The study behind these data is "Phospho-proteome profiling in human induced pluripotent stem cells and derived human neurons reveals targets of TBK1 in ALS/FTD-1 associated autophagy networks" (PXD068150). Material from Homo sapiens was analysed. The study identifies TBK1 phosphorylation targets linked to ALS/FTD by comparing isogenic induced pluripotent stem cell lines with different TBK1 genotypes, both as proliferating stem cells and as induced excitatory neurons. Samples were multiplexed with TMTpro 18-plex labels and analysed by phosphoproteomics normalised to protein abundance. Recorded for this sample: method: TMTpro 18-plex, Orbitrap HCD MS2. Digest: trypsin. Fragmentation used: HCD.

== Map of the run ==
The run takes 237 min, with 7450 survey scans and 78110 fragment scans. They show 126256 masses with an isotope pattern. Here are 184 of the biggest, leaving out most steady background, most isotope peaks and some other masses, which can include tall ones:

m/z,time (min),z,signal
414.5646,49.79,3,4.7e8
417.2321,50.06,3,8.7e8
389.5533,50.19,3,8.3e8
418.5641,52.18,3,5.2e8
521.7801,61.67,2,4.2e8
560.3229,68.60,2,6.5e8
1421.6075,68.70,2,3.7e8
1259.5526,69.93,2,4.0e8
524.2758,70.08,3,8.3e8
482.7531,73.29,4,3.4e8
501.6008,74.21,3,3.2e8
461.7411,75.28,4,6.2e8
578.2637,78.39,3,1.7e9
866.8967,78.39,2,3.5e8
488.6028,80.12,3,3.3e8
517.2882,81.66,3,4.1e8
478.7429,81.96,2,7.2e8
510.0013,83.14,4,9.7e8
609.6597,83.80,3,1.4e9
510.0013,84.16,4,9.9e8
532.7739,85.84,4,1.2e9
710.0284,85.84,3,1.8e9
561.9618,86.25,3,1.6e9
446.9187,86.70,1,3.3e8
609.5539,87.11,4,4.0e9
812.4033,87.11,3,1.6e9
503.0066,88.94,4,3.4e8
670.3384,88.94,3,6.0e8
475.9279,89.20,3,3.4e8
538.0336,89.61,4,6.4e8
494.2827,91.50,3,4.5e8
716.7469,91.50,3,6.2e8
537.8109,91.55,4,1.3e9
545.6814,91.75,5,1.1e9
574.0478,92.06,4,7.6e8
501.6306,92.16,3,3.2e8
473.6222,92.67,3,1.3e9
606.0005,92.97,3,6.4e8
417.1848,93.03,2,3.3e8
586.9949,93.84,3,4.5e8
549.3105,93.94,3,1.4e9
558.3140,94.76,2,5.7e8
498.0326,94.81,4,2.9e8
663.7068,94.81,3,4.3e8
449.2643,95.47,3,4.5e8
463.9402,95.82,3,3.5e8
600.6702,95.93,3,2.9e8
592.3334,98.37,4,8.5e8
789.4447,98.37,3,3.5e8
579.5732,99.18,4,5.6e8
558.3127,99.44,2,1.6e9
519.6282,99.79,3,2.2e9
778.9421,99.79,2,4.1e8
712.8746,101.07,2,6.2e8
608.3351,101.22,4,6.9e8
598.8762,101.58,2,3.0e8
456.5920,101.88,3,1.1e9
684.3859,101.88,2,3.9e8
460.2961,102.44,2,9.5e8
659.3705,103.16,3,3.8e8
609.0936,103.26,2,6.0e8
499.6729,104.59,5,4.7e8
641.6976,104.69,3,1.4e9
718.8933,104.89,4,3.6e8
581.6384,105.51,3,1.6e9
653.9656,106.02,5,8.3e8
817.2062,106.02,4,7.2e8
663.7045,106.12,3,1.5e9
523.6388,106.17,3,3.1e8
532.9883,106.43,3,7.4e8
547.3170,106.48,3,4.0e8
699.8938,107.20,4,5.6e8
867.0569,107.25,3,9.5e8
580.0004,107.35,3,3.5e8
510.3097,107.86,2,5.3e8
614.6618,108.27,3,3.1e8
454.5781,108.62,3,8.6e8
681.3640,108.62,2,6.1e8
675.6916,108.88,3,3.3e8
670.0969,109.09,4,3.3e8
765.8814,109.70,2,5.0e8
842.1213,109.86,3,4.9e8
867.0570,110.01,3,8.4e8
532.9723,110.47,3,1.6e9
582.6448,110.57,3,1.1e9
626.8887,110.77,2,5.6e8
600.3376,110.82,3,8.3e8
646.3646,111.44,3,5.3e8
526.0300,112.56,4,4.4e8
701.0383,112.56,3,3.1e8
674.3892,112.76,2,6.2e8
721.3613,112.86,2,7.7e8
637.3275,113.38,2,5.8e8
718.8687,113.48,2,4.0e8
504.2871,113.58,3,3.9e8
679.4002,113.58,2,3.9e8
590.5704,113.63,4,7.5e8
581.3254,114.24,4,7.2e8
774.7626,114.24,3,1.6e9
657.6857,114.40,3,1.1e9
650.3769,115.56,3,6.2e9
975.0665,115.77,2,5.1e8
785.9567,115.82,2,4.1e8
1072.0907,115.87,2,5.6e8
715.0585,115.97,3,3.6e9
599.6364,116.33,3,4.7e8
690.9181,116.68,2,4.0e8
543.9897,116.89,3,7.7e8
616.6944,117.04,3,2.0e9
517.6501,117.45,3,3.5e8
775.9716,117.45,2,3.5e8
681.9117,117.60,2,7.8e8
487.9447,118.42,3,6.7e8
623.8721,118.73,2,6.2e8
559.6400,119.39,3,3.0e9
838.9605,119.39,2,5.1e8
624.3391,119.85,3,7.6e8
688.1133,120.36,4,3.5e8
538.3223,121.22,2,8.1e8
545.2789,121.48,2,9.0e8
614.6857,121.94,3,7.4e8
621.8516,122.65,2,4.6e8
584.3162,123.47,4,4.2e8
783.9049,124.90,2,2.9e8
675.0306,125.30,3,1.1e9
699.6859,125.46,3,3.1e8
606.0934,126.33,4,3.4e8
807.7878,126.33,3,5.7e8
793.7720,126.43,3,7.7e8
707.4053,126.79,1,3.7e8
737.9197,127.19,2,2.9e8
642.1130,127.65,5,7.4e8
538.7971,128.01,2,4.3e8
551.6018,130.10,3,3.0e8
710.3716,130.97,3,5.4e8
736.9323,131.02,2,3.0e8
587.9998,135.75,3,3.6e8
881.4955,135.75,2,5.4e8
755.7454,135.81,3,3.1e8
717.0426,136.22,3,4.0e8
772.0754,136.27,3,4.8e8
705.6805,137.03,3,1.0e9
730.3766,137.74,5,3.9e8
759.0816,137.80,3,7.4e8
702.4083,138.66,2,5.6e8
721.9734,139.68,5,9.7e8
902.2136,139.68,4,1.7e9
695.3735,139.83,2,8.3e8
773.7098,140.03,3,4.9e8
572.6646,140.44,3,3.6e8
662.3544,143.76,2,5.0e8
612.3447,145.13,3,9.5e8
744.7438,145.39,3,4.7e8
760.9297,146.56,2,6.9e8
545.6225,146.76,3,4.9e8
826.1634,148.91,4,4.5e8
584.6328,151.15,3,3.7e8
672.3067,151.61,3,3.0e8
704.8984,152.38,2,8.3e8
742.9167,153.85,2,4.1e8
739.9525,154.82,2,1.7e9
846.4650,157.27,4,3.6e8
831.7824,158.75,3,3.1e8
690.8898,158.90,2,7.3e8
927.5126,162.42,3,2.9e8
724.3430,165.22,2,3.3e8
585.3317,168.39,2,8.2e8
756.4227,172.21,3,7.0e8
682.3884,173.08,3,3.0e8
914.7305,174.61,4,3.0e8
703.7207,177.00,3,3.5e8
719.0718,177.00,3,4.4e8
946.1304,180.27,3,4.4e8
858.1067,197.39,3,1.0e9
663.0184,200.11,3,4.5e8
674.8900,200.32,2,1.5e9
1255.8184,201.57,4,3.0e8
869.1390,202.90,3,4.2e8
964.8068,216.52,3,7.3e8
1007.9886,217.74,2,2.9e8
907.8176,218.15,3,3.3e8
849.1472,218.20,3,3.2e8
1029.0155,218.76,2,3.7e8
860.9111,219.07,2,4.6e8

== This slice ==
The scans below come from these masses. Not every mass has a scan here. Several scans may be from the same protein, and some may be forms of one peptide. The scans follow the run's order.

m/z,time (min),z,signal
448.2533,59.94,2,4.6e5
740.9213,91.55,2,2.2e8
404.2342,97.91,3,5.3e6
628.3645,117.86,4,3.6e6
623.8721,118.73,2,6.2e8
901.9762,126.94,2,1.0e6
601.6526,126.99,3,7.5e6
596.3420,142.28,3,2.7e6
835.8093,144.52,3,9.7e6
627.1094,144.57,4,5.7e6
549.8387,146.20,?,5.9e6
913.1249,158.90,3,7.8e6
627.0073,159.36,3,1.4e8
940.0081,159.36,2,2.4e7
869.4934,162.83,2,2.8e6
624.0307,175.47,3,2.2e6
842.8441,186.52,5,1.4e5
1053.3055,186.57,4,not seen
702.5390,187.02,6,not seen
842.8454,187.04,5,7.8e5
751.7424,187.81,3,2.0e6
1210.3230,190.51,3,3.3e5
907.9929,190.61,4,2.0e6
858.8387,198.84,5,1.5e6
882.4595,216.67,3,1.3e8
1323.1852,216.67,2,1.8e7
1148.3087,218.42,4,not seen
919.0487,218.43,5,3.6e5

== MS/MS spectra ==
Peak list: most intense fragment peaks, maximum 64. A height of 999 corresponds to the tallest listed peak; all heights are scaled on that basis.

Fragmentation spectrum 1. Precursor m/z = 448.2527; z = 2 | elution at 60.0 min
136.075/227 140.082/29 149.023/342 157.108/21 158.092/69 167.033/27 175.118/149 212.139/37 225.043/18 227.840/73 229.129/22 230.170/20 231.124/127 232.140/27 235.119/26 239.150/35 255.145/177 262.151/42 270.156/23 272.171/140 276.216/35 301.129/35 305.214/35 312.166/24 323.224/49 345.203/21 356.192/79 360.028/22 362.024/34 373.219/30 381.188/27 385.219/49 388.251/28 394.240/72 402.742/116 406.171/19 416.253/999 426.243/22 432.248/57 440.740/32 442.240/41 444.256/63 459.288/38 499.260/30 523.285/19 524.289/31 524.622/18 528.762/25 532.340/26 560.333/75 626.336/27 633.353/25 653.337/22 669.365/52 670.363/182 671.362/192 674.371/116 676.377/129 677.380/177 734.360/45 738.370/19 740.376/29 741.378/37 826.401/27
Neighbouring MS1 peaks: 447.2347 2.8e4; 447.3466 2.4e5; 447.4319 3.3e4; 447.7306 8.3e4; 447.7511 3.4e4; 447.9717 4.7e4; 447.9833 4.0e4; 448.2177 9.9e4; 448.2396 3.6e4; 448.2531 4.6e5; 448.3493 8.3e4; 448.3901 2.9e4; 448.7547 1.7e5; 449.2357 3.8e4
Match: not identified

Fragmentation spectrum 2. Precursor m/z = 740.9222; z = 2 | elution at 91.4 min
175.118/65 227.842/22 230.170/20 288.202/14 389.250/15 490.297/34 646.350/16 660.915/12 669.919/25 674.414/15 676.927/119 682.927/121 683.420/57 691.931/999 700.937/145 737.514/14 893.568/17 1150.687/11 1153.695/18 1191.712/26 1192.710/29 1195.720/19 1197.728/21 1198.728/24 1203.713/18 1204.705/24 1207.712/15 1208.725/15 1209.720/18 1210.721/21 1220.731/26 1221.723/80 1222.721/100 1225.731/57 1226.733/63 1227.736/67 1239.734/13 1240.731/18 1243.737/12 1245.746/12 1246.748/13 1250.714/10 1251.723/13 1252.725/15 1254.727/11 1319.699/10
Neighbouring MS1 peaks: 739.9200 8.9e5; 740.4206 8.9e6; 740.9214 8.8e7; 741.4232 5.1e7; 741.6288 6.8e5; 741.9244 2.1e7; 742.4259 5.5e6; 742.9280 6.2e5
Match: [TMTpro]-K[TMTpro]SS[Phospho]TTLR
Match probability: 60%
Runners-up: [TMTpro]-K[TMTpro]S[Phospho]STTLR (prob. 35%)
The fragments leave the site open.
Fragments explained for the first candidate:
y1 175.118
y2 288.202
y3 389.250
y4 490.297
y6-H3PO4 646.350
p-H3PO4 2+ 691.931
b1 737.514
b3-H3PO4 893.568

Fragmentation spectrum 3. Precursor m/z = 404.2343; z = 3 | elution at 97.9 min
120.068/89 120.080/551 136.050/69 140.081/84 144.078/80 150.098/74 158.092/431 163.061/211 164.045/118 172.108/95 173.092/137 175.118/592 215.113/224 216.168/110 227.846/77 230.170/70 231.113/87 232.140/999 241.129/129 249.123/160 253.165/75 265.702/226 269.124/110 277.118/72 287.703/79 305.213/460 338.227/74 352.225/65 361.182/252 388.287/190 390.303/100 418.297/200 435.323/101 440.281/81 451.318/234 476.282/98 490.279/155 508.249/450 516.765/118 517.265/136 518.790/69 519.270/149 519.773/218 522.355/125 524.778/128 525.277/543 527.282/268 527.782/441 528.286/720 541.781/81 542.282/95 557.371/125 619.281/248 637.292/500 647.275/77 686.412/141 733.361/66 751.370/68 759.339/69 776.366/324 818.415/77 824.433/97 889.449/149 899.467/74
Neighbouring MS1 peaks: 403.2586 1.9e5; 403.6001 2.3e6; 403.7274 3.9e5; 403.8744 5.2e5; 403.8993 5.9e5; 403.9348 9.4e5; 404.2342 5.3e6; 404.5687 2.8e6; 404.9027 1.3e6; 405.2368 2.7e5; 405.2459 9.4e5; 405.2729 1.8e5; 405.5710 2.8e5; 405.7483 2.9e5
Match: [TMTpro]-LREFEGR
Match probability: 99%
Runners-up: nothing close
Peaks accounted for:
imm. F 120.080
y1-NH3 158.092
y1 175.118
y2-NH3 215.113
y2 232.140
internal EF-CO 249.123
internal EF 277.118
b2 2+ 287.703
intact tag 305.213
b3 2+ 352.225
y3 361.182
a1 390.303
b1 418.297
b5 2+ 490.279
y4 508.249
b6 2+ 518.790
b2-NH3 557.371
y5-H2O 619.281
y5 637.292
b3-NH3 686.412
y6-NH3 776.366

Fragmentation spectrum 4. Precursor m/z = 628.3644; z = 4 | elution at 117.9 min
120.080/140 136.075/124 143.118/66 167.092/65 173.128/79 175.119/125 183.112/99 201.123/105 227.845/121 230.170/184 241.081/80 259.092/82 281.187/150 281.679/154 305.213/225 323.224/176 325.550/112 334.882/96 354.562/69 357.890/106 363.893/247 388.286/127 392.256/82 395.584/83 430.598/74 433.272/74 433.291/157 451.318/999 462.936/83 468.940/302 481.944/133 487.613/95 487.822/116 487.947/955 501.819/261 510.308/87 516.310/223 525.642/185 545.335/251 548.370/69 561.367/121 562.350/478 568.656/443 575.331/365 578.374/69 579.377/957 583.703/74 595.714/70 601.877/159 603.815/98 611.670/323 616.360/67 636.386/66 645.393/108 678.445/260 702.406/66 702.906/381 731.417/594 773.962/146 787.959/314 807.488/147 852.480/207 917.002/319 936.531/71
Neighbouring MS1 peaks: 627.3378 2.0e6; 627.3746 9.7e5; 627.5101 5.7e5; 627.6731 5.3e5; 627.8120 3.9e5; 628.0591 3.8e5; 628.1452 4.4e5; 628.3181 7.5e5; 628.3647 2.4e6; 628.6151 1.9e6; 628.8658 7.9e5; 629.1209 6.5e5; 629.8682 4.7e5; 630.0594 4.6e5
Match: [TMTpro]-AK[TMTpro]GHSLSDGLEEVQK[TMTpro]
Match probability: 99%
Runners-up: nothing close
Peaks accounted for:
internal SL-CO 173.128
internal SL-H2O 183.112
internal SL 201.123
internal EE-H2O 241.081
internal EE 259.092
y2-NH3 2+ 281.679
intact tag 305.213
b4 3+ 334.882
b5 3+ 363.893
b7 3+ 430.598
b3 2+ 433.291
y1 451.318
b8 3+ 468.940
b9 3+ 487.947
b4 2+ 501.819
y6-H2O 2+ 516.310
b10 3+ 525.642
b5 2+ 545.335
y2-H2O 561.367
y2-NH3 562.350
b11 3+ 568.656
y2 579.377
b6 2+ 601.877
b12 3+ 611.670
b7-H2O 2+ 636.386
b7 2+ 645.393
y3 678.445
b8 2+ 702.906
b9 2+ 731.417
b10 2+ 787.959
y4 807.488
b11 2+ 852.480
b12 2+ 917.002
y5 936.531

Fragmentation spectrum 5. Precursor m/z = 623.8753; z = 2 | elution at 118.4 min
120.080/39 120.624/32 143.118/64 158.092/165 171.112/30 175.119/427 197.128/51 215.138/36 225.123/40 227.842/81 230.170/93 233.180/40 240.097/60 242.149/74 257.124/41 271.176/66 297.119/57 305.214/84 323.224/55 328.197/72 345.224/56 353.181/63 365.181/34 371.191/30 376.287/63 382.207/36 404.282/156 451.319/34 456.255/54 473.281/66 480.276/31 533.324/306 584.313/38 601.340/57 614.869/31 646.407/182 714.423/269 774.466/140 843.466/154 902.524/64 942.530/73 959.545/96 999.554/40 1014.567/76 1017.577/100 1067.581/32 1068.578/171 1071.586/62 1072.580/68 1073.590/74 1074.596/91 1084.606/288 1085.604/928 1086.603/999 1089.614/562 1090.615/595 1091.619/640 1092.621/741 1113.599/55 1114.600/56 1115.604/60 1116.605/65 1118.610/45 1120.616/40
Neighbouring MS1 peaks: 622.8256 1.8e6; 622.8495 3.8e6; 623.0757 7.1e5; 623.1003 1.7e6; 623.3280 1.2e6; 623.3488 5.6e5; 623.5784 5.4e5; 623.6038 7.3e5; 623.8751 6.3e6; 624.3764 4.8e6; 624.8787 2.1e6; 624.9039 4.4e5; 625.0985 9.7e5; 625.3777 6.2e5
Match: [TMTpro]-VELQQGLR
Match probability: 99%
Runners-up: nothing close
Peaks accounted for:
y1-NH3 158.092
y1 175.119
y2-NH3 271.176
intact tag 305.214
y3-NH3 328.197
y3 345.224
internal ELQ-H2O 353.181
internal ELQ 371.191
a1 376.287
b1 404.282
y4-NH3 456.255
y4 473.281
b2 533.324
y5-NH3 584.313
y5 601.340
p-H2O 2+ 614.869
b3 646.407
y6 714.423
b4 774.466
y7 843.466
b5 902.524
b6 959.545

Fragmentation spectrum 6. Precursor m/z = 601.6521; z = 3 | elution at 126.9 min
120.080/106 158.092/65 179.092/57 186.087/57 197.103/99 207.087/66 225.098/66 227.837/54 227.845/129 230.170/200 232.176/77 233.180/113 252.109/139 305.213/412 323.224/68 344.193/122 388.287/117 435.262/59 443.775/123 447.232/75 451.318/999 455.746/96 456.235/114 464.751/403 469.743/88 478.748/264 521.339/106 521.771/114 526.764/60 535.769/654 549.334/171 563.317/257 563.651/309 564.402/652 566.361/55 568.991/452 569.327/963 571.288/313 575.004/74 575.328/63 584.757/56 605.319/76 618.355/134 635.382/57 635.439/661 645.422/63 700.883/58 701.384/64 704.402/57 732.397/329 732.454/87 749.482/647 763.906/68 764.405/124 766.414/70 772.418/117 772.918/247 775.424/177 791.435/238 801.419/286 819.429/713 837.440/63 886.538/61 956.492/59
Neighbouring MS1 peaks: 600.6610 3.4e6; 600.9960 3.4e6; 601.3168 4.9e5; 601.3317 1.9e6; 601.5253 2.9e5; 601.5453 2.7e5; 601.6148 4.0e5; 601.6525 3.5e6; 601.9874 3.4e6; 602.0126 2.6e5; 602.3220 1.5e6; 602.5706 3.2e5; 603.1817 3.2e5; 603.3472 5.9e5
Match: [TMTpro]-PFS[Phospho]NSHNALK[TMTpro]
Match probability: 95%
Runners-up: nothing close
Peaks accounted for:
imm. F 120.080
internal NA-CO 158.092
internal NA 186.087
internal SH-CO 197.103
internal SH-H2O 207.087
internal SH 225.098
internal HN 252.109
intact tag 305.213
y5-NH3 2+ 435.262
y5 2+ 443.775
y1 451.318
b6-H3PO4 2+ 478.748
a2 521.339
b7-H3PO4 2+ 535.769
b2 549.334
y2 564.402
p-H3PO4 3+ 568.991
b8-H3PO4 2+ 571.288
b7 2+ 584.757
b3-H3PO4 618.355
y3 635.439
b4-H3PO4 732.397
y4-NH3 732.454
y4 749.482
b5-H3PO4 819.429
y5 886.538
b6-H3PO4 956.492

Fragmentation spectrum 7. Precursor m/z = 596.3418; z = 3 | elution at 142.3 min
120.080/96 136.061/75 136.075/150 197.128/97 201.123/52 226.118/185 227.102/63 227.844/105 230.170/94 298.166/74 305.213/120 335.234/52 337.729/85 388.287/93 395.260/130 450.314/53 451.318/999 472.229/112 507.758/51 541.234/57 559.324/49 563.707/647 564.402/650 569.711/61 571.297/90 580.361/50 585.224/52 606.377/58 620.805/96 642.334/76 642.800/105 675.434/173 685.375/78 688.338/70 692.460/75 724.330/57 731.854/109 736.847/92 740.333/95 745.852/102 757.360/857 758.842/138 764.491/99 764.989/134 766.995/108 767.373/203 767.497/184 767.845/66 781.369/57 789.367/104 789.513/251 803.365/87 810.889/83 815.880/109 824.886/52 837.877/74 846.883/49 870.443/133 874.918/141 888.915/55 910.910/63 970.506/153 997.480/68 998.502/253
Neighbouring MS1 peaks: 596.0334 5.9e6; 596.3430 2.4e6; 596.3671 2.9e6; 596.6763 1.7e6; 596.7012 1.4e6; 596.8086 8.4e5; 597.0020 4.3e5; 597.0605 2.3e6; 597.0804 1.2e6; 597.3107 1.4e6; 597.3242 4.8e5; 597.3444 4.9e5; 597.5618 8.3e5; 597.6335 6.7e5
Match: RWEVADLQPQLK[TMTpro]
Match probability: 99%
Runners-up: nothing close
Peaks accounted for:
internal QP 226.118
intact tag 305.213
y4 2+ 395.260
y1 451.318
b3 472.229
y2 564.402
b4 571.297
b5 642.334
y3-NH3 675.434
y3 692.460
b6-NH3 740.333
b6 757.360
y4 789.513
b7 870.443
a8 970.506
b8 998.502

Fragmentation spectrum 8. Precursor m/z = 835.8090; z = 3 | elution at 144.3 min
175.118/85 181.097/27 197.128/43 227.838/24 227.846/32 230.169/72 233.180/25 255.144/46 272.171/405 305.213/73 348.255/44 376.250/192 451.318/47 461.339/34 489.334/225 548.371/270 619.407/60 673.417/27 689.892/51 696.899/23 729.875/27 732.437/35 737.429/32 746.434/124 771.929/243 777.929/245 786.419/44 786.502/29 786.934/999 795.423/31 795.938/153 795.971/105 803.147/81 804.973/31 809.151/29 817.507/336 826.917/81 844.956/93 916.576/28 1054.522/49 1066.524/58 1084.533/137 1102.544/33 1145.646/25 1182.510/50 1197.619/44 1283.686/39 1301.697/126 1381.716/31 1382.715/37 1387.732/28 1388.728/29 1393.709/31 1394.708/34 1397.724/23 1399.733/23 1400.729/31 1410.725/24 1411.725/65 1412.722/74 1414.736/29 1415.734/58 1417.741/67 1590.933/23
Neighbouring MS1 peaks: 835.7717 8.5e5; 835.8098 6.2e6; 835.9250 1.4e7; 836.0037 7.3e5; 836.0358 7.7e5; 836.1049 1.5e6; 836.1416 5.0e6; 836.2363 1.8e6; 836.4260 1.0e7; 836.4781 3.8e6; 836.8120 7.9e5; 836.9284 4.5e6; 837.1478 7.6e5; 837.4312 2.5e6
Match: [TMTpro]-SSGK[TMTpro]T[Phospho]PETLVPTAPK[TMTpro]
Match probability: 45%
Runners-up: [TMTpro]-SSGK[TMTpro]TPET[Phospho]LVPTAPK[TMTpro] (prob. 25%); [TMTpro]-S[Phospho]SGK[TMTpro]TPETLVPTAPK[TMTpro] (prob. 15%); [TMTpro]-SS[Phospho]GK[TMTpro]TPETLVPTAPK[TMTpro] (prob. 10%)
The fragments leave the site open.
Fragments explained for the first candidate:
intact tag 305.213
y1 451.318
y2 548.371
y3 619.407
b8-H3PO4 2+ 689.892
b8-H2O 2+ 729.875
b9-H3PO4 2+ 746.434
b9-H2O 2+ 786.419
b9 2+ 795.423
b10-H3PO4 2+ 795.971
p-H3PO4 3+ 803.147
y5 817.507
b10 2+ 844.956
y6 916.576
b10-H3PO4 1590.933

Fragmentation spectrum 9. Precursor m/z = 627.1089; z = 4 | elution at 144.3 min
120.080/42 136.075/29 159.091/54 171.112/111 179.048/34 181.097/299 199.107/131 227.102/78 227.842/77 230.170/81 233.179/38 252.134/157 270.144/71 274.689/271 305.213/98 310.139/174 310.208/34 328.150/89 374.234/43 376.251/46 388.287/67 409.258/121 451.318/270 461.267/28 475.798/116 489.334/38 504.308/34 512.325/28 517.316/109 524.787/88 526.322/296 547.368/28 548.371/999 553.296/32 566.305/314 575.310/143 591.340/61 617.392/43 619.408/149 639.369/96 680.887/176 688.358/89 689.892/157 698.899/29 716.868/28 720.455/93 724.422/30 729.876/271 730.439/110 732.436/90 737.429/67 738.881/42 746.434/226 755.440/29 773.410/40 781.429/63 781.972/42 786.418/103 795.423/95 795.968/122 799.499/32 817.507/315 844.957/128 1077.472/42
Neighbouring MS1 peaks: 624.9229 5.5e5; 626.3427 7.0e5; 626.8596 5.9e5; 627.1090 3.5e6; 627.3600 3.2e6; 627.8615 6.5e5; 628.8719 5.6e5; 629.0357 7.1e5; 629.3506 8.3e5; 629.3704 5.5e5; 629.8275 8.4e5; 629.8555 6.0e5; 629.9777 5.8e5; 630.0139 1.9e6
Match: [TMTpro]-S[Phospho]SGK[TMTpro]TPETLVPTAPK[TMTpro]
Match probability: 85%
Runners-up: [TMTpro]-SS[Phospho]GK[TMTpro]TPETLVPTAPK[TMTpro] (prob. 10%)
The fragments leave the site open.
Fragments explained for the first candidate:
internal TP-CO 171.112
internal TP-H2O 181.097
internal TP 199.107
internal PE 227.102
internal PTA-H2O 252.134
internal PTA 270.144
y2 2+ 274.689
intact tag 305.213
internal TPE-H2O 310.139
y3 2+ 310.208
internal TPE 328.150
y5 2+ 409.258
y1 451.318
b2-H3PO4 461.267
b4-H3PO4 2+ 475.798
b4 2+ 524.787
b5-H3PO4 2+ 526.322
y2 548.371
b5-H2O 2+ 566.305
b5 2+ 575.310
y3 619.408
b7-H3PO4 2+ 639.369
b7 2+ 688.358
b8-H3PO4 2+ 689.892
y4 720.455
b8-H2O 2+ 729.876
b8 2+ 738.881
b9-H3PO4 2+ 746.434
b9-H2O 2+ 786.418
b9 2+ 795.423
b10-H3PO4 2+ 795.968
y5-H2O 799.499
y5 817.507
b10 2+ 844.957

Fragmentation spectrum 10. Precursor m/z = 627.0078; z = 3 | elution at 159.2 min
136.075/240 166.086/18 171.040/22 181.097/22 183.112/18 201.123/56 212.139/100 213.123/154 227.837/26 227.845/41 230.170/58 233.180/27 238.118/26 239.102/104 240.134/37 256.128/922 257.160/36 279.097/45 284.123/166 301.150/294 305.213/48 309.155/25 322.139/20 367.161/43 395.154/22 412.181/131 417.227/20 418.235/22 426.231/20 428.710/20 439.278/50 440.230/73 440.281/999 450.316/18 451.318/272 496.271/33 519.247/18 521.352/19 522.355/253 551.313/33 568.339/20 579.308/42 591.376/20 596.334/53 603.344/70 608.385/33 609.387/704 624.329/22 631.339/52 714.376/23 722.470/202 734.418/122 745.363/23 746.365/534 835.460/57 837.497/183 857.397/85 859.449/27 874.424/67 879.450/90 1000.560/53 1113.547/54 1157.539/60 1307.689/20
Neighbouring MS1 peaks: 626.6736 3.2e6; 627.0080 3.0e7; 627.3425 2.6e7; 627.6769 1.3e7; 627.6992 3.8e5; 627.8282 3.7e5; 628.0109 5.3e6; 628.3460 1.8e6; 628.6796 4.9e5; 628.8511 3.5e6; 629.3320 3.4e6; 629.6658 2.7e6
Match: [TMTpro]-NNASTSYDVTAK[TMTpro]
Match probability: 90%
Runners-up: nothing close
Peaks accounted for:
imm. Y 136.075
intact tag 305.213
y1 451.318
y2 522.355
y4 722.470
y5 837.497
b6 879.450
y6 1000.560
b8 1157.539

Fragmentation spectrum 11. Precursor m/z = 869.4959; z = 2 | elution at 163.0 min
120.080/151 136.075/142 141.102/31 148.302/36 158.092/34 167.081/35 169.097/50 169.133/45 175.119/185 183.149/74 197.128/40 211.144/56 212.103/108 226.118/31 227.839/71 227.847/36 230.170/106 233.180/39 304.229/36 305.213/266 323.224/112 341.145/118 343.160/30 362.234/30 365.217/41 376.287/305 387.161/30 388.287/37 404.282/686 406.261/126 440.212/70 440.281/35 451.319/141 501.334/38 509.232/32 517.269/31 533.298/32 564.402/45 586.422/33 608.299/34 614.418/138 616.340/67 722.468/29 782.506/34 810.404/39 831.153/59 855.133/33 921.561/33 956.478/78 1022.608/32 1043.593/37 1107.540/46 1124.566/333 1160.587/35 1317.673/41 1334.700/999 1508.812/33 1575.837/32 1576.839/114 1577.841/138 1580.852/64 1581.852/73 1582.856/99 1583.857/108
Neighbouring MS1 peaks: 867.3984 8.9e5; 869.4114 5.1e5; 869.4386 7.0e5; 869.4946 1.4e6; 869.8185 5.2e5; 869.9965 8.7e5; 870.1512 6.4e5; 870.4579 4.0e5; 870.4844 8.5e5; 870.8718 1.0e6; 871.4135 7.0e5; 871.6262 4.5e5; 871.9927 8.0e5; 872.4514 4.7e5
Match: [TMTpro]-VPIPAPNEVLNDR
Match probability: 99%
Runners-up: nothing close
Peaks accounted for:
internal PA-CO 141.102
y1-NH3 158.092
internal PA 169.097
y1 175.119
internal PI-CO 183.149
internal PI 211.144
internal PN 212.103
intact tag 305.213
internal PNE 341.145
internal NEV 343.160
a1 376.287
y3-NH3 387.161
b1 404.282
internal PNEV 440.212
b2 501.334
internal PAPNE 509.232
y4 517.269
a3 586.422
internal PAPNEV 608.299
b3 614.418
y5 616.340
b5 782.506
y8 956.478
y10-NH3 1107.540
y10 1124.566
y12-NH3 1317.673
y12 1334.700

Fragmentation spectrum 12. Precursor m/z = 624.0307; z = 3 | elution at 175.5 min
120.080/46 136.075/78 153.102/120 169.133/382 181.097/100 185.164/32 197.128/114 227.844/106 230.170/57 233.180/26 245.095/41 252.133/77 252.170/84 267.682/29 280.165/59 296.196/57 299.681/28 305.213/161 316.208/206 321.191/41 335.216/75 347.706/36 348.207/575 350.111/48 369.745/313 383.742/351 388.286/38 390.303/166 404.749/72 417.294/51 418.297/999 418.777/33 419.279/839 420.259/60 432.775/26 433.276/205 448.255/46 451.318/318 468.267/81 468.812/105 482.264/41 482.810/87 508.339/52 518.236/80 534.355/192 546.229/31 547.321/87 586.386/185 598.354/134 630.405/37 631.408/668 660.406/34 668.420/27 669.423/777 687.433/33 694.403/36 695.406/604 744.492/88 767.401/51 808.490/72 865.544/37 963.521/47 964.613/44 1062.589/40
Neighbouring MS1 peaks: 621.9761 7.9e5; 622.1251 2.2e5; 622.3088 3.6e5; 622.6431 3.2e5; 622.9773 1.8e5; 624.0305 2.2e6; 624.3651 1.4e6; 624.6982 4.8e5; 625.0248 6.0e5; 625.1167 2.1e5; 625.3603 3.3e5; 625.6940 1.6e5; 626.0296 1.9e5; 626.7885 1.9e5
Match: [TMTpro]-IPAT[Phospho]PVVIPM[Oxidation]K[TMTpro]
Match probability: 99%
Runners-up: nothing close
Peaks accounted for:
internal PV-CO 169.133
internal PV 197.128
internal PM[Oxidation] 245.095
y2-CH4SO 2+ 267.682
internal PVV 296.196
y2 2+ 299.681
intact tag 305.213
y3-CH4SO 2+ 316.208
y3 2+ 348.207
internal PAT[Phospho] 350.111
a1 390.303
y4 2+ 404.749
b1 418.297
y1 451.318
y2-CH4SO 534.355
internal PAT[Phospho]PV 546.229
b3 586.386
y2 598.354
y3-CH4SO 631.408
b4-H3PO4 669.423
y3 695.406
y4-CH4SO 744.492
b4 767.401
y4 808.490
b6-H3PO4 865.544
b6 963.521
b7-H3PO4 964.613
b7 1062.589

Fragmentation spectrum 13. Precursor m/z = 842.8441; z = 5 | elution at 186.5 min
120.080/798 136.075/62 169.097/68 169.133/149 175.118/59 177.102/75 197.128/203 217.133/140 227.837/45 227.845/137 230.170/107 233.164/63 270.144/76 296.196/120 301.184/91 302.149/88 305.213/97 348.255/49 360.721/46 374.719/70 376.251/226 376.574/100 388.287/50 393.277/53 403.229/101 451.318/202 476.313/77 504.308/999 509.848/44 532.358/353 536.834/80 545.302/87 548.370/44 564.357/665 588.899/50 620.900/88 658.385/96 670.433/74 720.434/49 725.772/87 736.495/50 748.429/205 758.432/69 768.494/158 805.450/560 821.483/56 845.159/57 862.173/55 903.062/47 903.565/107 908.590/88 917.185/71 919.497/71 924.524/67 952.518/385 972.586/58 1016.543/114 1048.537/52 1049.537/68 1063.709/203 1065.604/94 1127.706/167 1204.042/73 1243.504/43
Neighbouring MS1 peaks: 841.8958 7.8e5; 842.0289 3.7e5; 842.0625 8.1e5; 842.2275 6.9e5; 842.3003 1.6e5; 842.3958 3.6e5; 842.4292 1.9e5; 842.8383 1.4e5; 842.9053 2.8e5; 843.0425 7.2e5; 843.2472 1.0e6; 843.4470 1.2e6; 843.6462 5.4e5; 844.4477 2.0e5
Match: [TMTpro]-AQPFGFIDS[Phospho]DTDAEEERIPATPVVIPM[Oxidation]K[TMTpro]K[TMTpro]
Match probability: 60%
Runners-up: [TMTpro]-AQPFGFIDSDT[Phospho]DAEEERIPATPVVIPM[Oxidation]K[TMTpro]K[TMTpro] (prob. 20%); [TMTpro]-AQPFGFIDSDTDAEEERIPAT[Phospho]PVVIPM[Oxidation]K[TMTpro]K[TMTpro] (prob. 10%)
The fragments leave the site open.
Fragments explained for the first candidate:
imm. F 120.080
internal PA 169.097
internal PV-CO 169.133
internal PV 197.128
internal PAT 270.144
internal PVV 296.196
internal PFG 302.149
intact tag 305.213
a1 348.255
b1 376.251
y4 3+ 376.574
y1 451.318
a2 476.313
b2 504.308
y4-CH4SO 2+ 532.358
y4 2+ 564.357
y5-CH4SO 2+ 588.899
y5 2+ 620.900
y6 2+ 670.433
a4 720.434
y8-CH4SO 2+ 736.495
b4 748.429
y8 2+ 768.494
b5 805.450
y11 2+ 903.062
a6 924.524
b6 952.518
y4-CH4SO 1063.709
b7 1065.604
y4 1127.706

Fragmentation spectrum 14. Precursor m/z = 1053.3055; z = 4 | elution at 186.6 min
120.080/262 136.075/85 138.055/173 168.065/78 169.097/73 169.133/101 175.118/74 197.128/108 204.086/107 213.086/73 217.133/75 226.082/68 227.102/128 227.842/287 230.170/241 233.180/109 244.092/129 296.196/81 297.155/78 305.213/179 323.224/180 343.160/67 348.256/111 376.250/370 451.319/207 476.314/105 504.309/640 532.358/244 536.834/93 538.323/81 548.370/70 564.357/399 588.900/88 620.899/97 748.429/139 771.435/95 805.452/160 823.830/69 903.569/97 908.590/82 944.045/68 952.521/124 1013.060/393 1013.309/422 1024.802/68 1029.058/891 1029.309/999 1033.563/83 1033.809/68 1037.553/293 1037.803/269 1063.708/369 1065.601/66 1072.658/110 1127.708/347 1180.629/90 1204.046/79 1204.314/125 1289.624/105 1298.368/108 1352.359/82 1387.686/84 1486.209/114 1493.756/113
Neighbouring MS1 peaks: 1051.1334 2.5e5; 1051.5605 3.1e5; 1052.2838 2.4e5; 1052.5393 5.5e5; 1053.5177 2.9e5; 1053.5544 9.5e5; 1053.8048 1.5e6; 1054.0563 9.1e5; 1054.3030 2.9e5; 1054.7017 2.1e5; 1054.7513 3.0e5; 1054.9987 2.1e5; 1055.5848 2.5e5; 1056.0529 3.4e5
Match: [TMTpro]-AQPFGFIDS[Phospho]DTDAEEERIPATPVVIPM[Oxidation]K[TMTpro]K[TMTpro]
Match probability: 40%
Runners-up: [TMTpro]-AQPFGFIDSDTDAEEERIPAT[Phospho]PVVIPM[Oxidation]K[TMTpro]K[TMTpro] (prob. 30%); [TMTpro]-AQPFGFIDSDT[Phospho]DAEEERIPATPVVIPM[Oxidation]K[TMTpro]K[TMTpro] (prob. 15%)
The fragments leave the site open.
Fragments explained for the first candidate:
imm. F 120.080
internal PVV 296.196
intact tag 305.213
a1 348.256
b1 376.250
y1 451.319
a2 476.314
b2 504.309
y4-CH4SO 2+ 532.358
y4 2+ 564.357
y5-CH4SO 2+ 588.900
y5 2+ 620.899
b4 748.429
b5 805.452
b6 952.521
y4-CH4SO 1063.708
b7 1065.601
y4 1127.708
b8 1180.629

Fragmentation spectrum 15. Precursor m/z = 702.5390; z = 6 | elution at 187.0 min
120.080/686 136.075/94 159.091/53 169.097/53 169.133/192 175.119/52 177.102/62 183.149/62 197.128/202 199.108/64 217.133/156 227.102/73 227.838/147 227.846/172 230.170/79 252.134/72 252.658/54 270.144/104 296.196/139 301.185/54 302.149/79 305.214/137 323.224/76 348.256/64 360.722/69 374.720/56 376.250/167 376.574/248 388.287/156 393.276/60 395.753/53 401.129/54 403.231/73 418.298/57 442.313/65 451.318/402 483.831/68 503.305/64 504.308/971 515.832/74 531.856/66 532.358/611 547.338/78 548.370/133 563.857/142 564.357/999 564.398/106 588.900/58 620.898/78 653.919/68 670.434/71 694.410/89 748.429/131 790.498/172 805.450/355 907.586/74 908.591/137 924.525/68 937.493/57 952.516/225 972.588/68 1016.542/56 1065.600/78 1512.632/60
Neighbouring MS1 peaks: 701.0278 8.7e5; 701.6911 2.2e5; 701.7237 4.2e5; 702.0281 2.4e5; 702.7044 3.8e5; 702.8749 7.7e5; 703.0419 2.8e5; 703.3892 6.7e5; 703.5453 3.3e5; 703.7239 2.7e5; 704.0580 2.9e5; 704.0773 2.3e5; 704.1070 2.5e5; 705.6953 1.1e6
Match: [TMTpro]-AQPFGFIDS[Phospho]DTDAEEERIPATPVVIPM[Oxidation]K[TMTpro]K[TMTpro]
Match probability: 45%
Runners-up: [TMTpro]-AQPFGFIDSDTDAEEERIPAT[Phospho]PVVIPM[Oxidation]K[TMTpro]K[TMTpro] (prob. 30%); [TMTpro]-AQPFGFIDSDT[Phospho]DAEEERIPATPVVIPM[Oxidation]K[TMTpro]K[TMTpro] (prob. 15%)
The fragments leave the site open.
Fragments explained for the first candidate:
imm. F 120.080
internal PA 169.097
internal PV-CO 169.133
internal PV 197.128
internal TP 199.108
internal PAT-H2O 252.134
internal PAT 270.144
internal PVV 296.196
internal PFG 302.149
intact tag 305.214
a1 348.256
b1 376.250
y4 3+ 376.574
y2 2+ 442.313
y1 451.318
y3-CH4SO 2+ 483.831
b2 504.308
y3 2+ 515.832
y4-CH4SO 2+ 532.358
y4 2+ 564.357
y5-CH4SO 2+ 588.900
y5 2+ 620.898
y6 2+ 670.434
b4 748.429
b5 805.450
a6 924.525
b6 952.516
b7 1065.600

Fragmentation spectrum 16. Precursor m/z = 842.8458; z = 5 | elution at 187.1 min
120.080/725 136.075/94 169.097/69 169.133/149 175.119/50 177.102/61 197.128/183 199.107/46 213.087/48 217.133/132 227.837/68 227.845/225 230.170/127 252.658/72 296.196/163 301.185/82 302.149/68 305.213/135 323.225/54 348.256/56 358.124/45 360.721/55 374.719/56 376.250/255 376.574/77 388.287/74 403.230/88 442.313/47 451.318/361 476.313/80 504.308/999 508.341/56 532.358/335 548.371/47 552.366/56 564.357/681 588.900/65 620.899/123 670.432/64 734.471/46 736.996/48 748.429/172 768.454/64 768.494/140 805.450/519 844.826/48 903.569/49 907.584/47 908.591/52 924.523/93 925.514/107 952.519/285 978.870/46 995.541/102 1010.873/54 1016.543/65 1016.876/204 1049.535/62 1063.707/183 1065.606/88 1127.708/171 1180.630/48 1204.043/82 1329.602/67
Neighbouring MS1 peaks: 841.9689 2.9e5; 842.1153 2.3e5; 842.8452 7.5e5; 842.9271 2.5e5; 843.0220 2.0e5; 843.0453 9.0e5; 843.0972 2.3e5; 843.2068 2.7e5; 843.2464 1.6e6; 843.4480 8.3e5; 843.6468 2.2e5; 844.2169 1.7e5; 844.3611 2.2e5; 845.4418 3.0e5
Match: [TMTpro]-AQPFGFIDSDTDAEEERIPAT[Phospho]PVVIPM[Oxidation]K[TMTpro]K[TMTpro]
Match probability: 45%
Runners-up: [TMTpro]-AQPFGFIDS[Phospho]DTDAEEERIPATPVVIPM[Oxidation]K[TMTpro]K[TMTpro] (prob. 30%); [TMTpro]-AQPFGFIDSDT[Phospho]DAEEERIPATPVVIPM[Oxidation]K[TMTpro]K[TMTpro] (prob. 15%)
The fragments leave the site open.
Fragments explained for the first candidate:
imm. F 120.080
internal PA 169.097
internal PV-CO 169.133
internal PV 197.128
internal PVV 296.196
internal PFG 302.149
intact tag 305.213
a1 348.256
b1 376.250
y4 3+ 376.574
y2 2+ 442.313
y1 451.318
a2 476.313
b2 504.308
y4-CH4SO 2+ 532.358
y4 2+ 564.357
y5-CH4SO 2+ 588.900
y5 2+ 620.899
y6 2+ 670.432
b4 748.429
y8 2+ 768.494
b5 805.450
a6 924.523
b6 952.519
y4-CH4SO 1063.707
b7 1065.606
y4 1127.708
b8 1180.630
b21-NH3 2+ 1329.602

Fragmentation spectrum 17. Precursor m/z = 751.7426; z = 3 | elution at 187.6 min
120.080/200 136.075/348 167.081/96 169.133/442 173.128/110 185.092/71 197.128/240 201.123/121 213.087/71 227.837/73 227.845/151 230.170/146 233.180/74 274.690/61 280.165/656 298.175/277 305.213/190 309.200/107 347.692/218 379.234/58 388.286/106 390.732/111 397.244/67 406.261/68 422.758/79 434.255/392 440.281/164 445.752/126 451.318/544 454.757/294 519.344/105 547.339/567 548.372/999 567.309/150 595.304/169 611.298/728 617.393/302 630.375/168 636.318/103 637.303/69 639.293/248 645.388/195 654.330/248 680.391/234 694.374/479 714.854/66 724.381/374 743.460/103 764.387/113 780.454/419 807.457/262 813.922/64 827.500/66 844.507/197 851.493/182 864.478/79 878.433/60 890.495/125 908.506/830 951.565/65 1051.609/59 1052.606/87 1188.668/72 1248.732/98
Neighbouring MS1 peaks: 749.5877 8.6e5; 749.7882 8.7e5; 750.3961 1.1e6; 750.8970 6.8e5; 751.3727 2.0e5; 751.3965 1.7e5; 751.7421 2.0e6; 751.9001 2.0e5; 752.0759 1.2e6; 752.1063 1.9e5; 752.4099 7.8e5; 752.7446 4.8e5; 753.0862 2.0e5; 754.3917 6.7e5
Match: [TMTpro]-EIM[Oxidation]LTPVTVAYS[Phospho]PK[TMTpro]
Match probability: 99%
Runners-up: nothing close
Peaks accounted for:
imm. Y 136.075
internal PV-CO 169.133
internal VT-CO 173.128
internal PV 197.128
internal VT 201.123
y2 2+ 274.690
internal TPV-H2O 280.165
internal TPV 298.175
intact tag 305.213
y3-H3PO4 2+ 309.200
y4-H3PO4 2+ 390.732
internal PVTV 397.244
a1 406.261
b1 434.255
y1 451.318
a2 519.344
b2 547.339
y2 548.372
y3-H3PO4 617.393
b3-CH4SO 630.375
b3 694.374
b4-CH4SO 743.460
y4-H3PO4 780.454
b4 807.457
b5-CH4SO 844.507
y5-H3PO4 851.493
y4 878.433
b5-H2O 890.495
b5 908.506
y7-H3PO4 1051.609

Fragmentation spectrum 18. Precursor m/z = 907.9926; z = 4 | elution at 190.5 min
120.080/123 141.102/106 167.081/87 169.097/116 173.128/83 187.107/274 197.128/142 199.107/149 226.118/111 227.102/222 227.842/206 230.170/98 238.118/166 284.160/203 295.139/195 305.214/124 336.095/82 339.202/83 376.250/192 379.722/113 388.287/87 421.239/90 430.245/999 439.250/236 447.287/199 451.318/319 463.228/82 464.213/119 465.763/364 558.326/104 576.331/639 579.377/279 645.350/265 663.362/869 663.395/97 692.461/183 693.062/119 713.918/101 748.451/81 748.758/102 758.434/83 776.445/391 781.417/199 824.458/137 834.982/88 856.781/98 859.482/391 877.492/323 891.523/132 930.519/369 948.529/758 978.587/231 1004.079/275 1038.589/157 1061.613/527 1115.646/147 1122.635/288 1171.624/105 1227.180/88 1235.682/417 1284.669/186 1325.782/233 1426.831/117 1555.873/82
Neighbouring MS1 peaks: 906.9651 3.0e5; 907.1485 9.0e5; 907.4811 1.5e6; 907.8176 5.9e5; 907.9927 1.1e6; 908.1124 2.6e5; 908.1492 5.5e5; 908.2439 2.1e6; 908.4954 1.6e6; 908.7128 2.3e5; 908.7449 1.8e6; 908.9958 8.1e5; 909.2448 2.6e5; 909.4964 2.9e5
Match: [TMTpro]-AAESLTAIPEPAS[Phospho]PQLLETPIHASQIQK[TMTpro]
Match probability: 99%
Runners-up: nothing close
Peaks accounted for:
internal PA-CO 141.102
internal PA 169.097
internal TP 199.107
internal PQ 226.118
internal PE 227.102
intact tag 305.214
internal PAS[Phospho] 336.095
internal PQL 339.202
b1 376.250
b2 447.287
y1 451.318
y7 2+ 558.326
b3 576.331
y2 579.377
b4-H2O 645.350
b4 663.362
y9 2+ 663.395
y3 692.461
y10 2+ 713.918
a5 748.451
b5-H2O 758.434
b5 776.445
y18 3+ 781.417
y12 2+ 834.982
y20 3+ 856.781
b6-H2O 859.482
b6 877.492
y13 2+ 891.523
b7-H2O 930.519
b7 948.529
y6 978.587
y15 2+ 1004.079
y16-H3PO4 2+ 1038.589
b8 1061.613
y7 1115.646
y18-H3PO4 2+ 1122.635
y18 2+ 1171.624
y20-H3PO4 2+ 1235.682
y20 2+ 1284.669
y9 1325.782
y10 1426.831
y11 1555.873

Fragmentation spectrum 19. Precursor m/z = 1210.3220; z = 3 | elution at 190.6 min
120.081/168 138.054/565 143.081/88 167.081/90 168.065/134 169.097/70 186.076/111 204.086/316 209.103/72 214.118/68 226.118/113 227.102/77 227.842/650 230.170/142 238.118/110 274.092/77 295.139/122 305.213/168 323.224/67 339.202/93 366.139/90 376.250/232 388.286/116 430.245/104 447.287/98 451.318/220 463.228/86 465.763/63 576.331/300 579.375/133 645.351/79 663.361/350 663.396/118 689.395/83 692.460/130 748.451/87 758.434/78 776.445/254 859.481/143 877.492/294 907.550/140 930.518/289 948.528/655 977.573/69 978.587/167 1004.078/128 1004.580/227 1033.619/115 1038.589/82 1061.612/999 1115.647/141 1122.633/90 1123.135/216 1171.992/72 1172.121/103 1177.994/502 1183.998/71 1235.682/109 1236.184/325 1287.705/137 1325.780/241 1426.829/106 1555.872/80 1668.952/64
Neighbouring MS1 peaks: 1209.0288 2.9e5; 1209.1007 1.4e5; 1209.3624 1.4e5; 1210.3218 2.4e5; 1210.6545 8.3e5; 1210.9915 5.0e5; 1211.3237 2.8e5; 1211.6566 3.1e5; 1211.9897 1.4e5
Same neutral mass as scan 18, in a different charge state and at about the same time. Shared peaks include scan 18's y3, y6, y7, y9, y9 2+, y10, y11 and y15 2+.
Match: [TMTpro]-AAESLTAIPEPAS[Phospho]PQLLETPIHASQIQK[TMTpro]
Match probability: 99%
Runners-up: nothing close
Peaks accounted for:
internal PA 169.097
internal HA 209.103
internal PQ 226.118
internal PE 227.102
intact tag 305.213
internal PQL 339.202
b1 376.250
b2 447.287
y1 451.318
b3 576.331
y2 579.375
b4-H2O 645.351
b4 663.361
y9 2+ 663.396
y3 692.460
a5 748.451
b5-H2O 758.434
b5 776.445
b6-H2O 859.481
b6 877.492
y5 907.550
b7-H2O 930.518
b7 948.528
y6 978.587
y15 2+ 1004.078
y15 2+ 13C 1004.580
a8 1033.619
y16-H3PO4 2+ 1038.589
b8 1061.612
y7 1115.647
y18-H3PO4 2+ 1122.633
y18-H3PO4 2+ 13C 1123.135
y20-H3PO4 2+ 1235.682
b10 1287.705
y9 1325.780
y10 1426.829
y11 1555.872
y12 1668.952

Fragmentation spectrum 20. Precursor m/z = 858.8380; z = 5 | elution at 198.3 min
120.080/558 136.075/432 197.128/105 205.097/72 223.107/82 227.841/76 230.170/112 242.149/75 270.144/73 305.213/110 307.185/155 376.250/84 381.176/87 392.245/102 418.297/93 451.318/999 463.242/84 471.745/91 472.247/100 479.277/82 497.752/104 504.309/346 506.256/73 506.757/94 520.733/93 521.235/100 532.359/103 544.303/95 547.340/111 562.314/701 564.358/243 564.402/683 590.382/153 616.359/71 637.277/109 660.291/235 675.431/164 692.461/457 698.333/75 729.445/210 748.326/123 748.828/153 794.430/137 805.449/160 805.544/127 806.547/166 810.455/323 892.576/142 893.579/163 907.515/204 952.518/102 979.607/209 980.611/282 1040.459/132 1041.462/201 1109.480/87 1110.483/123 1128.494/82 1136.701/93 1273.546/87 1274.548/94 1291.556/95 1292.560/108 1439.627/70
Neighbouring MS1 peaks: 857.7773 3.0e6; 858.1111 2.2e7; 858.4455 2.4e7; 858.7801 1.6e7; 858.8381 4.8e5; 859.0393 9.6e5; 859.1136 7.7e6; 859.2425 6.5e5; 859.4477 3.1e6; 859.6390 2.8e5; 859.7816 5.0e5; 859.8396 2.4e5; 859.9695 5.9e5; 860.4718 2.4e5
Match: [TMTpro]-AQPFGFIDS[Phospho]DTDAEEERIPAT[Phospho]PVVIPM[Oxidation]K[TMTpro]K[TMTpro]
Match probability: 30%
Runners-up: [TMTpro]-AQPFGFIDS[Phospho]DT[Phospho]DAEEERIPATPVVIPM[Oxidation]K[TMTpro]K[TMTpro] (prob. 15%); [TMTpro]-AQPFGFIDSDT[Phospho]DAEEERIPAT[Phospho]PVVIPM[Oxidation]K[TMTpro]K[TMTpro] (prob. 10%)
The fragments leave the site open.
Fragments explained for the first candidate:
imm. F 120.080
intact tag 305.213
b1 376.250
y1 451.318
b2 504.309
y4-CH4SO 2+ 532.359
y4 2+ 564.358
b5 805.449
b6 952.518

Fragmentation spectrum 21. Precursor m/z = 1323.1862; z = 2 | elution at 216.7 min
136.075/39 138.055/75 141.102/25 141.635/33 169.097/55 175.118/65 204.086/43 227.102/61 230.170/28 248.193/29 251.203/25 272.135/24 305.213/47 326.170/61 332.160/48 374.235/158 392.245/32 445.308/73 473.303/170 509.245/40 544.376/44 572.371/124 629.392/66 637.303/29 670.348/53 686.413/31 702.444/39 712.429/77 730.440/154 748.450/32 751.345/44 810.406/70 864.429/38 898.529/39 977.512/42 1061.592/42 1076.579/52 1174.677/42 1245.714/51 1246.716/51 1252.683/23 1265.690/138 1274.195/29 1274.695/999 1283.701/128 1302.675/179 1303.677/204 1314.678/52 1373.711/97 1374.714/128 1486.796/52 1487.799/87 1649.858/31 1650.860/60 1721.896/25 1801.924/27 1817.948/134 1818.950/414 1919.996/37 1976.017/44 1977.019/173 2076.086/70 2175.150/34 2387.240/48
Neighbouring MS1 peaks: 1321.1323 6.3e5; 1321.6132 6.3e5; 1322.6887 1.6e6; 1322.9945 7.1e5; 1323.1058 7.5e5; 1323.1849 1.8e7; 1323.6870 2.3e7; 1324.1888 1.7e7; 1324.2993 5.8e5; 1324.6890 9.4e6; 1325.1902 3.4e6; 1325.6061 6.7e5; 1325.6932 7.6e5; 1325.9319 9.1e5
Match: [TMTpro]-S[Phospho]VVGTPAYLAPEVLLNQGYNR
Match probability: 99%
Runners-up: nothing close
Peaks accounted for:
imm. Y 136.075
y1 175.118
y2-NH3 272.135
intact tag 305.213
internal PEV 326.170
internal PAY 332.160
b2-H3PO4 473.303
y4 509.245
b3-H3PO4 572.371
b4-H3PO4 629.392
y5 637.303
b3 670.348
b5-H3PO4 730.440
y6 751.345
b5-H2O 810.406
y7 864.429
b7-H3PO4 898.529
y8 977.512
b8-H3PO4 1061.592
y9 1076.579
b9-H3PO4 1174.677
b10-H3PO4 1245.714
b10-H3PO4 13C 1246.716
p-H3PO4 2+ 1274.195
y11 1302.675
y11 13C 1303.677
p-NH3 2+ 1314.678
y12 1373.711
y12 13C 1374.714
y13 1486.796
y13 13C 1487.799
y14 1649.858
y14 13C 1650.860
y16 1817.948
y18 1976.017

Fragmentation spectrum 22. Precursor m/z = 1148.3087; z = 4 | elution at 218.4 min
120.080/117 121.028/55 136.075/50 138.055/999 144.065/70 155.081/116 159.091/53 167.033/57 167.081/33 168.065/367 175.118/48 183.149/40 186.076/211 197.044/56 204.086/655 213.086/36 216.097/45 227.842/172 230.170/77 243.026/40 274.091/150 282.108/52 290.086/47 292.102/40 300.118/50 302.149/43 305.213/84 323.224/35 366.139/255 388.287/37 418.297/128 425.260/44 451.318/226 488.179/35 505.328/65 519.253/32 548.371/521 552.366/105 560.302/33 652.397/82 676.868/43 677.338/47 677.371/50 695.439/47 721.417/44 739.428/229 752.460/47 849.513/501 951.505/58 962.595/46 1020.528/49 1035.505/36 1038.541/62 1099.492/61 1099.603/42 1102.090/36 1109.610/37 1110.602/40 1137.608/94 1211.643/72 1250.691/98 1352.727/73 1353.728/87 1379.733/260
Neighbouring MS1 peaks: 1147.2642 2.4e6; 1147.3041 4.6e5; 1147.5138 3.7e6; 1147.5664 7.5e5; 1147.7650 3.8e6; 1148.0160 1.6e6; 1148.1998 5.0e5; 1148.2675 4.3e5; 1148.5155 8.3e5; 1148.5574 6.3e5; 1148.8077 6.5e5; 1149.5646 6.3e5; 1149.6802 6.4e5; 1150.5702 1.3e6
Match: [TMTpro]-ISFSPDSVLEPSM[Oxidation]SS[Phospho]PSDIDSFSQASNVTSQLPGFPK[TMTpro]
Match probability: 30%
Runners-up: [TMTpro]-ISFSPDSVLEPSM[Oxidation]SSPSDIDSFSQASNVTS[Phospho]QLPGFPK[TMTpro] (prob. 15%); [TMTpro]-ISFSPDSVLEPSM[Oxidation]SSPSDIDSFSQASNVT[Phospho]SQLPGFPK[TMTpro] (prob. 5%); [TMTpro]-ISFSPDSVLEPSM[Oxidation]S[Phospho]SPSDIDSFSQASNVTSQLPGFPK[TMTpro] (prob. 5%)
The fragments leave the site open.
Fragments explained for the first candidate:
imm. F 120.080
internal SPD-H2O 282.108
internal SPD 300.118
internal PGF 302.149
intact tag 305.213
b1 418.297
y5 2+ 425.260
y1 451.318
b2 505.328
y2 548.371
b3 652.397
y3 695.439
b4-H2O 721.417
b4 739.428
y4 752.460
y5 849.513
b6 951.505
y6 962.595
b7-H2O 1020.528
b7 1038.541
a8 1109.610
b8 1137.608
b9 1250.691
b10 1379.733

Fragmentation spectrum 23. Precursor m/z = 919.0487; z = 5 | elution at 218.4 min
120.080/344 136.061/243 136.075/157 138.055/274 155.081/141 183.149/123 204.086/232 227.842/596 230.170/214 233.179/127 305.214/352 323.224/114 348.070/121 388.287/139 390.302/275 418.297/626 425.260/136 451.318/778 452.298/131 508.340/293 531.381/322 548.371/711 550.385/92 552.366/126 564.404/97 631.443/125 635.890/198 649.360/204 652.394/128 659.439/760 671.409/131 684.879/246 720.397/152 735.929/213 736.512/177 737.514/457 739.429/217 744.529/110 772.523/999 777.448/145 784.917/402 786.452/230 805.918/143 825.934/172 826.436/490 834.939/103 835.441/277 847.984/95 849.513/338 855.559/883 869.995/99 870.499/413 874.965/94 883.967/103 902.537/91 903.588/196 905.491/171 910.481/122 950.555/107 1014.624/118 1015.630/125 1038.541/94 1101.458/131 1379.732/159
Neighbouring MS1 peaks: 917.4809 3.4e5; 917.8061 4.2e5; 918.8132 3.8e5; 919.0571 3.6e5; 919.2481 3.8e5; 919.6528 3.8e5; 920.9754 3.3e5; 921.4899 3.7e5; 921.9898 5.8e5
Match: [TMTpro]-ISFSPDSVLEPSM[Oxidation]SS[Phospho]PSDIDSFSQASNVTSQLPGFPK[TMTpro] picked at isotope +1
Match probability: 20%
Runners-up: [TMTpro]-ISFSPDSVLEPSM[Oxidation]SSPSDIDSFSQASNVTS[Phospho]QLPGFPK[TMTpro] picked at isotope +1 (prob. 10%); [TMTpro]-ISFSPDSVLEPS[Phospho]M[Oxidation]SSPSDIDSFSQASNVTSQLPGFPK[TMTpro] picked at isotope +1 (prob. 5%)
The fragments leave the site open.
Fragments explained for the first candidate:
imm. F 120.080
intact tag 305.214
a1 390.302
b1 418.297
y5 2+ 425.260
y1 451.318
y2 548.371
b3 652.394
b4 739.429
y5 849.513
b7 1038.541
b10 1379.732

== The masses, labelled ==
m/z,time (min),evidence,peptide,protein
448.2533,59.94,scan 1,unassigned,-
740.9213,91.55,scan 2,[TMTpro]-K[TMTpro]SS[Phospho]TTLR (site uncertain),PRKD2
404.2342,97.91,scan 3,[TMTpro]-LREFEGR,WDR33
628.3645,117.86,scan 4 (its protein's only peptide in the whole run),[TMTpro]-AK[TMTpro]GHSLSDGLEEVQK[TMTpro],MTX2 (rests on one peptide)
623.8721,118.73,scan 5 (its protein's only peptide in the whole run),[TMTpro]-VELQQGLR,MRPS27 (rests on one peptide)
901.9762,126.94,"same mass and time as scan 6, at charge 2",[TMTpro]-PFS[Phospho]NSHNALK[TMTpro],CKB
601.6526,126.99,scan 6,[TMTpro]-PFS[Phospho]NSHNALK[TMTpro],CKB
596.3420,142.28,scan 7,RWEVADLQPQLK[TMTpro],UQCRC2
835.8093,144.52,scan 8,[TMTpro]-SSGK[TMTpro]T[Phospho]PETLVPTAPK[TMTpro] (site uncertain),MDC1
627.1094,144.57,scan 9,[TMTpro]-S[Phospho]SGK[TMTpro]TPETLVPTAPK[TMTpro] (site uncertain),MDC1
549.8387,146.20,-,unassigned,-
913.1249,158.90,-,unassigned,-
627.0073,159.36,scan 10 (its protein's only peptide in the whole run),[TMTpro]-NNASTSYDVTAK[TMTpro],RPL3L (rests on one peptide)
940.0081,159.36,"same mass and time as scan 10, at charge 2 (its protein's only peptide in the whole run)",[TMTpro]-NNASTSYDVTAK[TMTpro],RPL3L (rests on one peptide)
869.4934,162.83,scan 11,[TMTpro]-VPIPAPNEVLNDR,WDR33
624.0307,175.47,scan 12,[TMTpro]-IPAT[Phospho]PVVIPM[Oxidation]K[TMTpro],MDC1
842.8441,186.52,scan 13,[TMTpro]-AQPFGFIDS[Phospho]DTDAEEERIPATPVVIPM[Oxidation]K[TMTpro]K[TMTpro] (site uncertain),MDC1
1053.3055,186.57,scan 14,[TMTpro]-AQPFGFIDS[Phospho]DTDAEEERIPATPVVIPM[Oxidation]K[TMTpro]K[TMTpro] (site uncertain),MDC1
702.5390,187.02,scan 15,[TMTpro]-AQPFGFIDS[Phospho]DTDAEEERIPATPVVIPM[Oxidation]K[TMTpro]K[TMTpro] (site uncertain),MDC1
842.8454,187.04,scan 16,[TMTpro]-AQPFGFIDSDTDAEEERIPAT[Phospho]PVVIPM[Oxidation]K[TMTpro]K[TMTpro] (site uncertain),MDC1
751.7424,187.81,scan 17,[TMTpro]-EIM[Oxidation]LTPVTVAYS[Phospho]PK[TMTpro],MPHOSPH9
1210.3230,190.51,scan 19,[TMTpro]-AAESLTAIPEPAS[Phospho]PQLLETPIHASQIQK[TMTpro],MDC1
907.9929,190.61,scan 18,[TMTpro]-AAESLTAIPEPAS[Phospho]PQLLETPIHASQIQK[TMTpro],MDC1
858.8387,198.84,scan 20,[TMTpro]-AQPFGFIDS[Phospho]DTDAEEERIPAT[Phospho]PVVIPM[Oxidation]K[TMTpro]K[TMTpro] (only a guess),"MDC1, if the peptide is right"
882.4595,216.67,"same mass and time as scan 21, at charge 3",[TMTpro]-S[Phospho]VVGTPAYLAPEVLLNQGYNR,PRKD2
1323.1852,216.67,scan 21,[TMTpro]-S[Phospho]VVGTPAYLAPEVLLNQGYNR,PRKD2
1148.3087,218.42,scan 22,[TMTpro]-ISFSPDSVLEPSM[Oxidation]SS[Phospho]PSDIDSFSQASNVTSQLPGFPK[TMTpro] (only a guess),"MPHOSPH9, if the peptide is right"
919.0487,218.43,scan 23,[TMTpro]-ISFSPDSVLEPSM[Oxidation]SS[Phospho]PSDIDSFSQASNVTSQLPGFPK[TMTpro] picked at isotope +1 (only a guess),"MPHOSPH9, if the peptide is right"

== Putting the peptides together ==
- Scans 2 and 21: 2 peptides of Serine/threonine-protein kinase D2 (PRKD2, Q9BZL6). These scans cover residues 394-400 and 710-730 of its 878 residues.
- Scans 3 and 11: 2 peptides of pre-mRNA 3' end processing protein WDR33 (WDR33, Q9C0J8). These scans cover residues 513-525 and 1029-1035 of its 1336 residues.
- Scans 8, 9, 12, 13, 14, 15, 16, 18 and 19: 4 peptides of Mediator of DNA damage checkpoint protein 1 (MDC1, Q14676). These scans cover residues 321-349, 1399-1413 and 1763-1790 of its 2089 residues. Scan 20 may belong here too.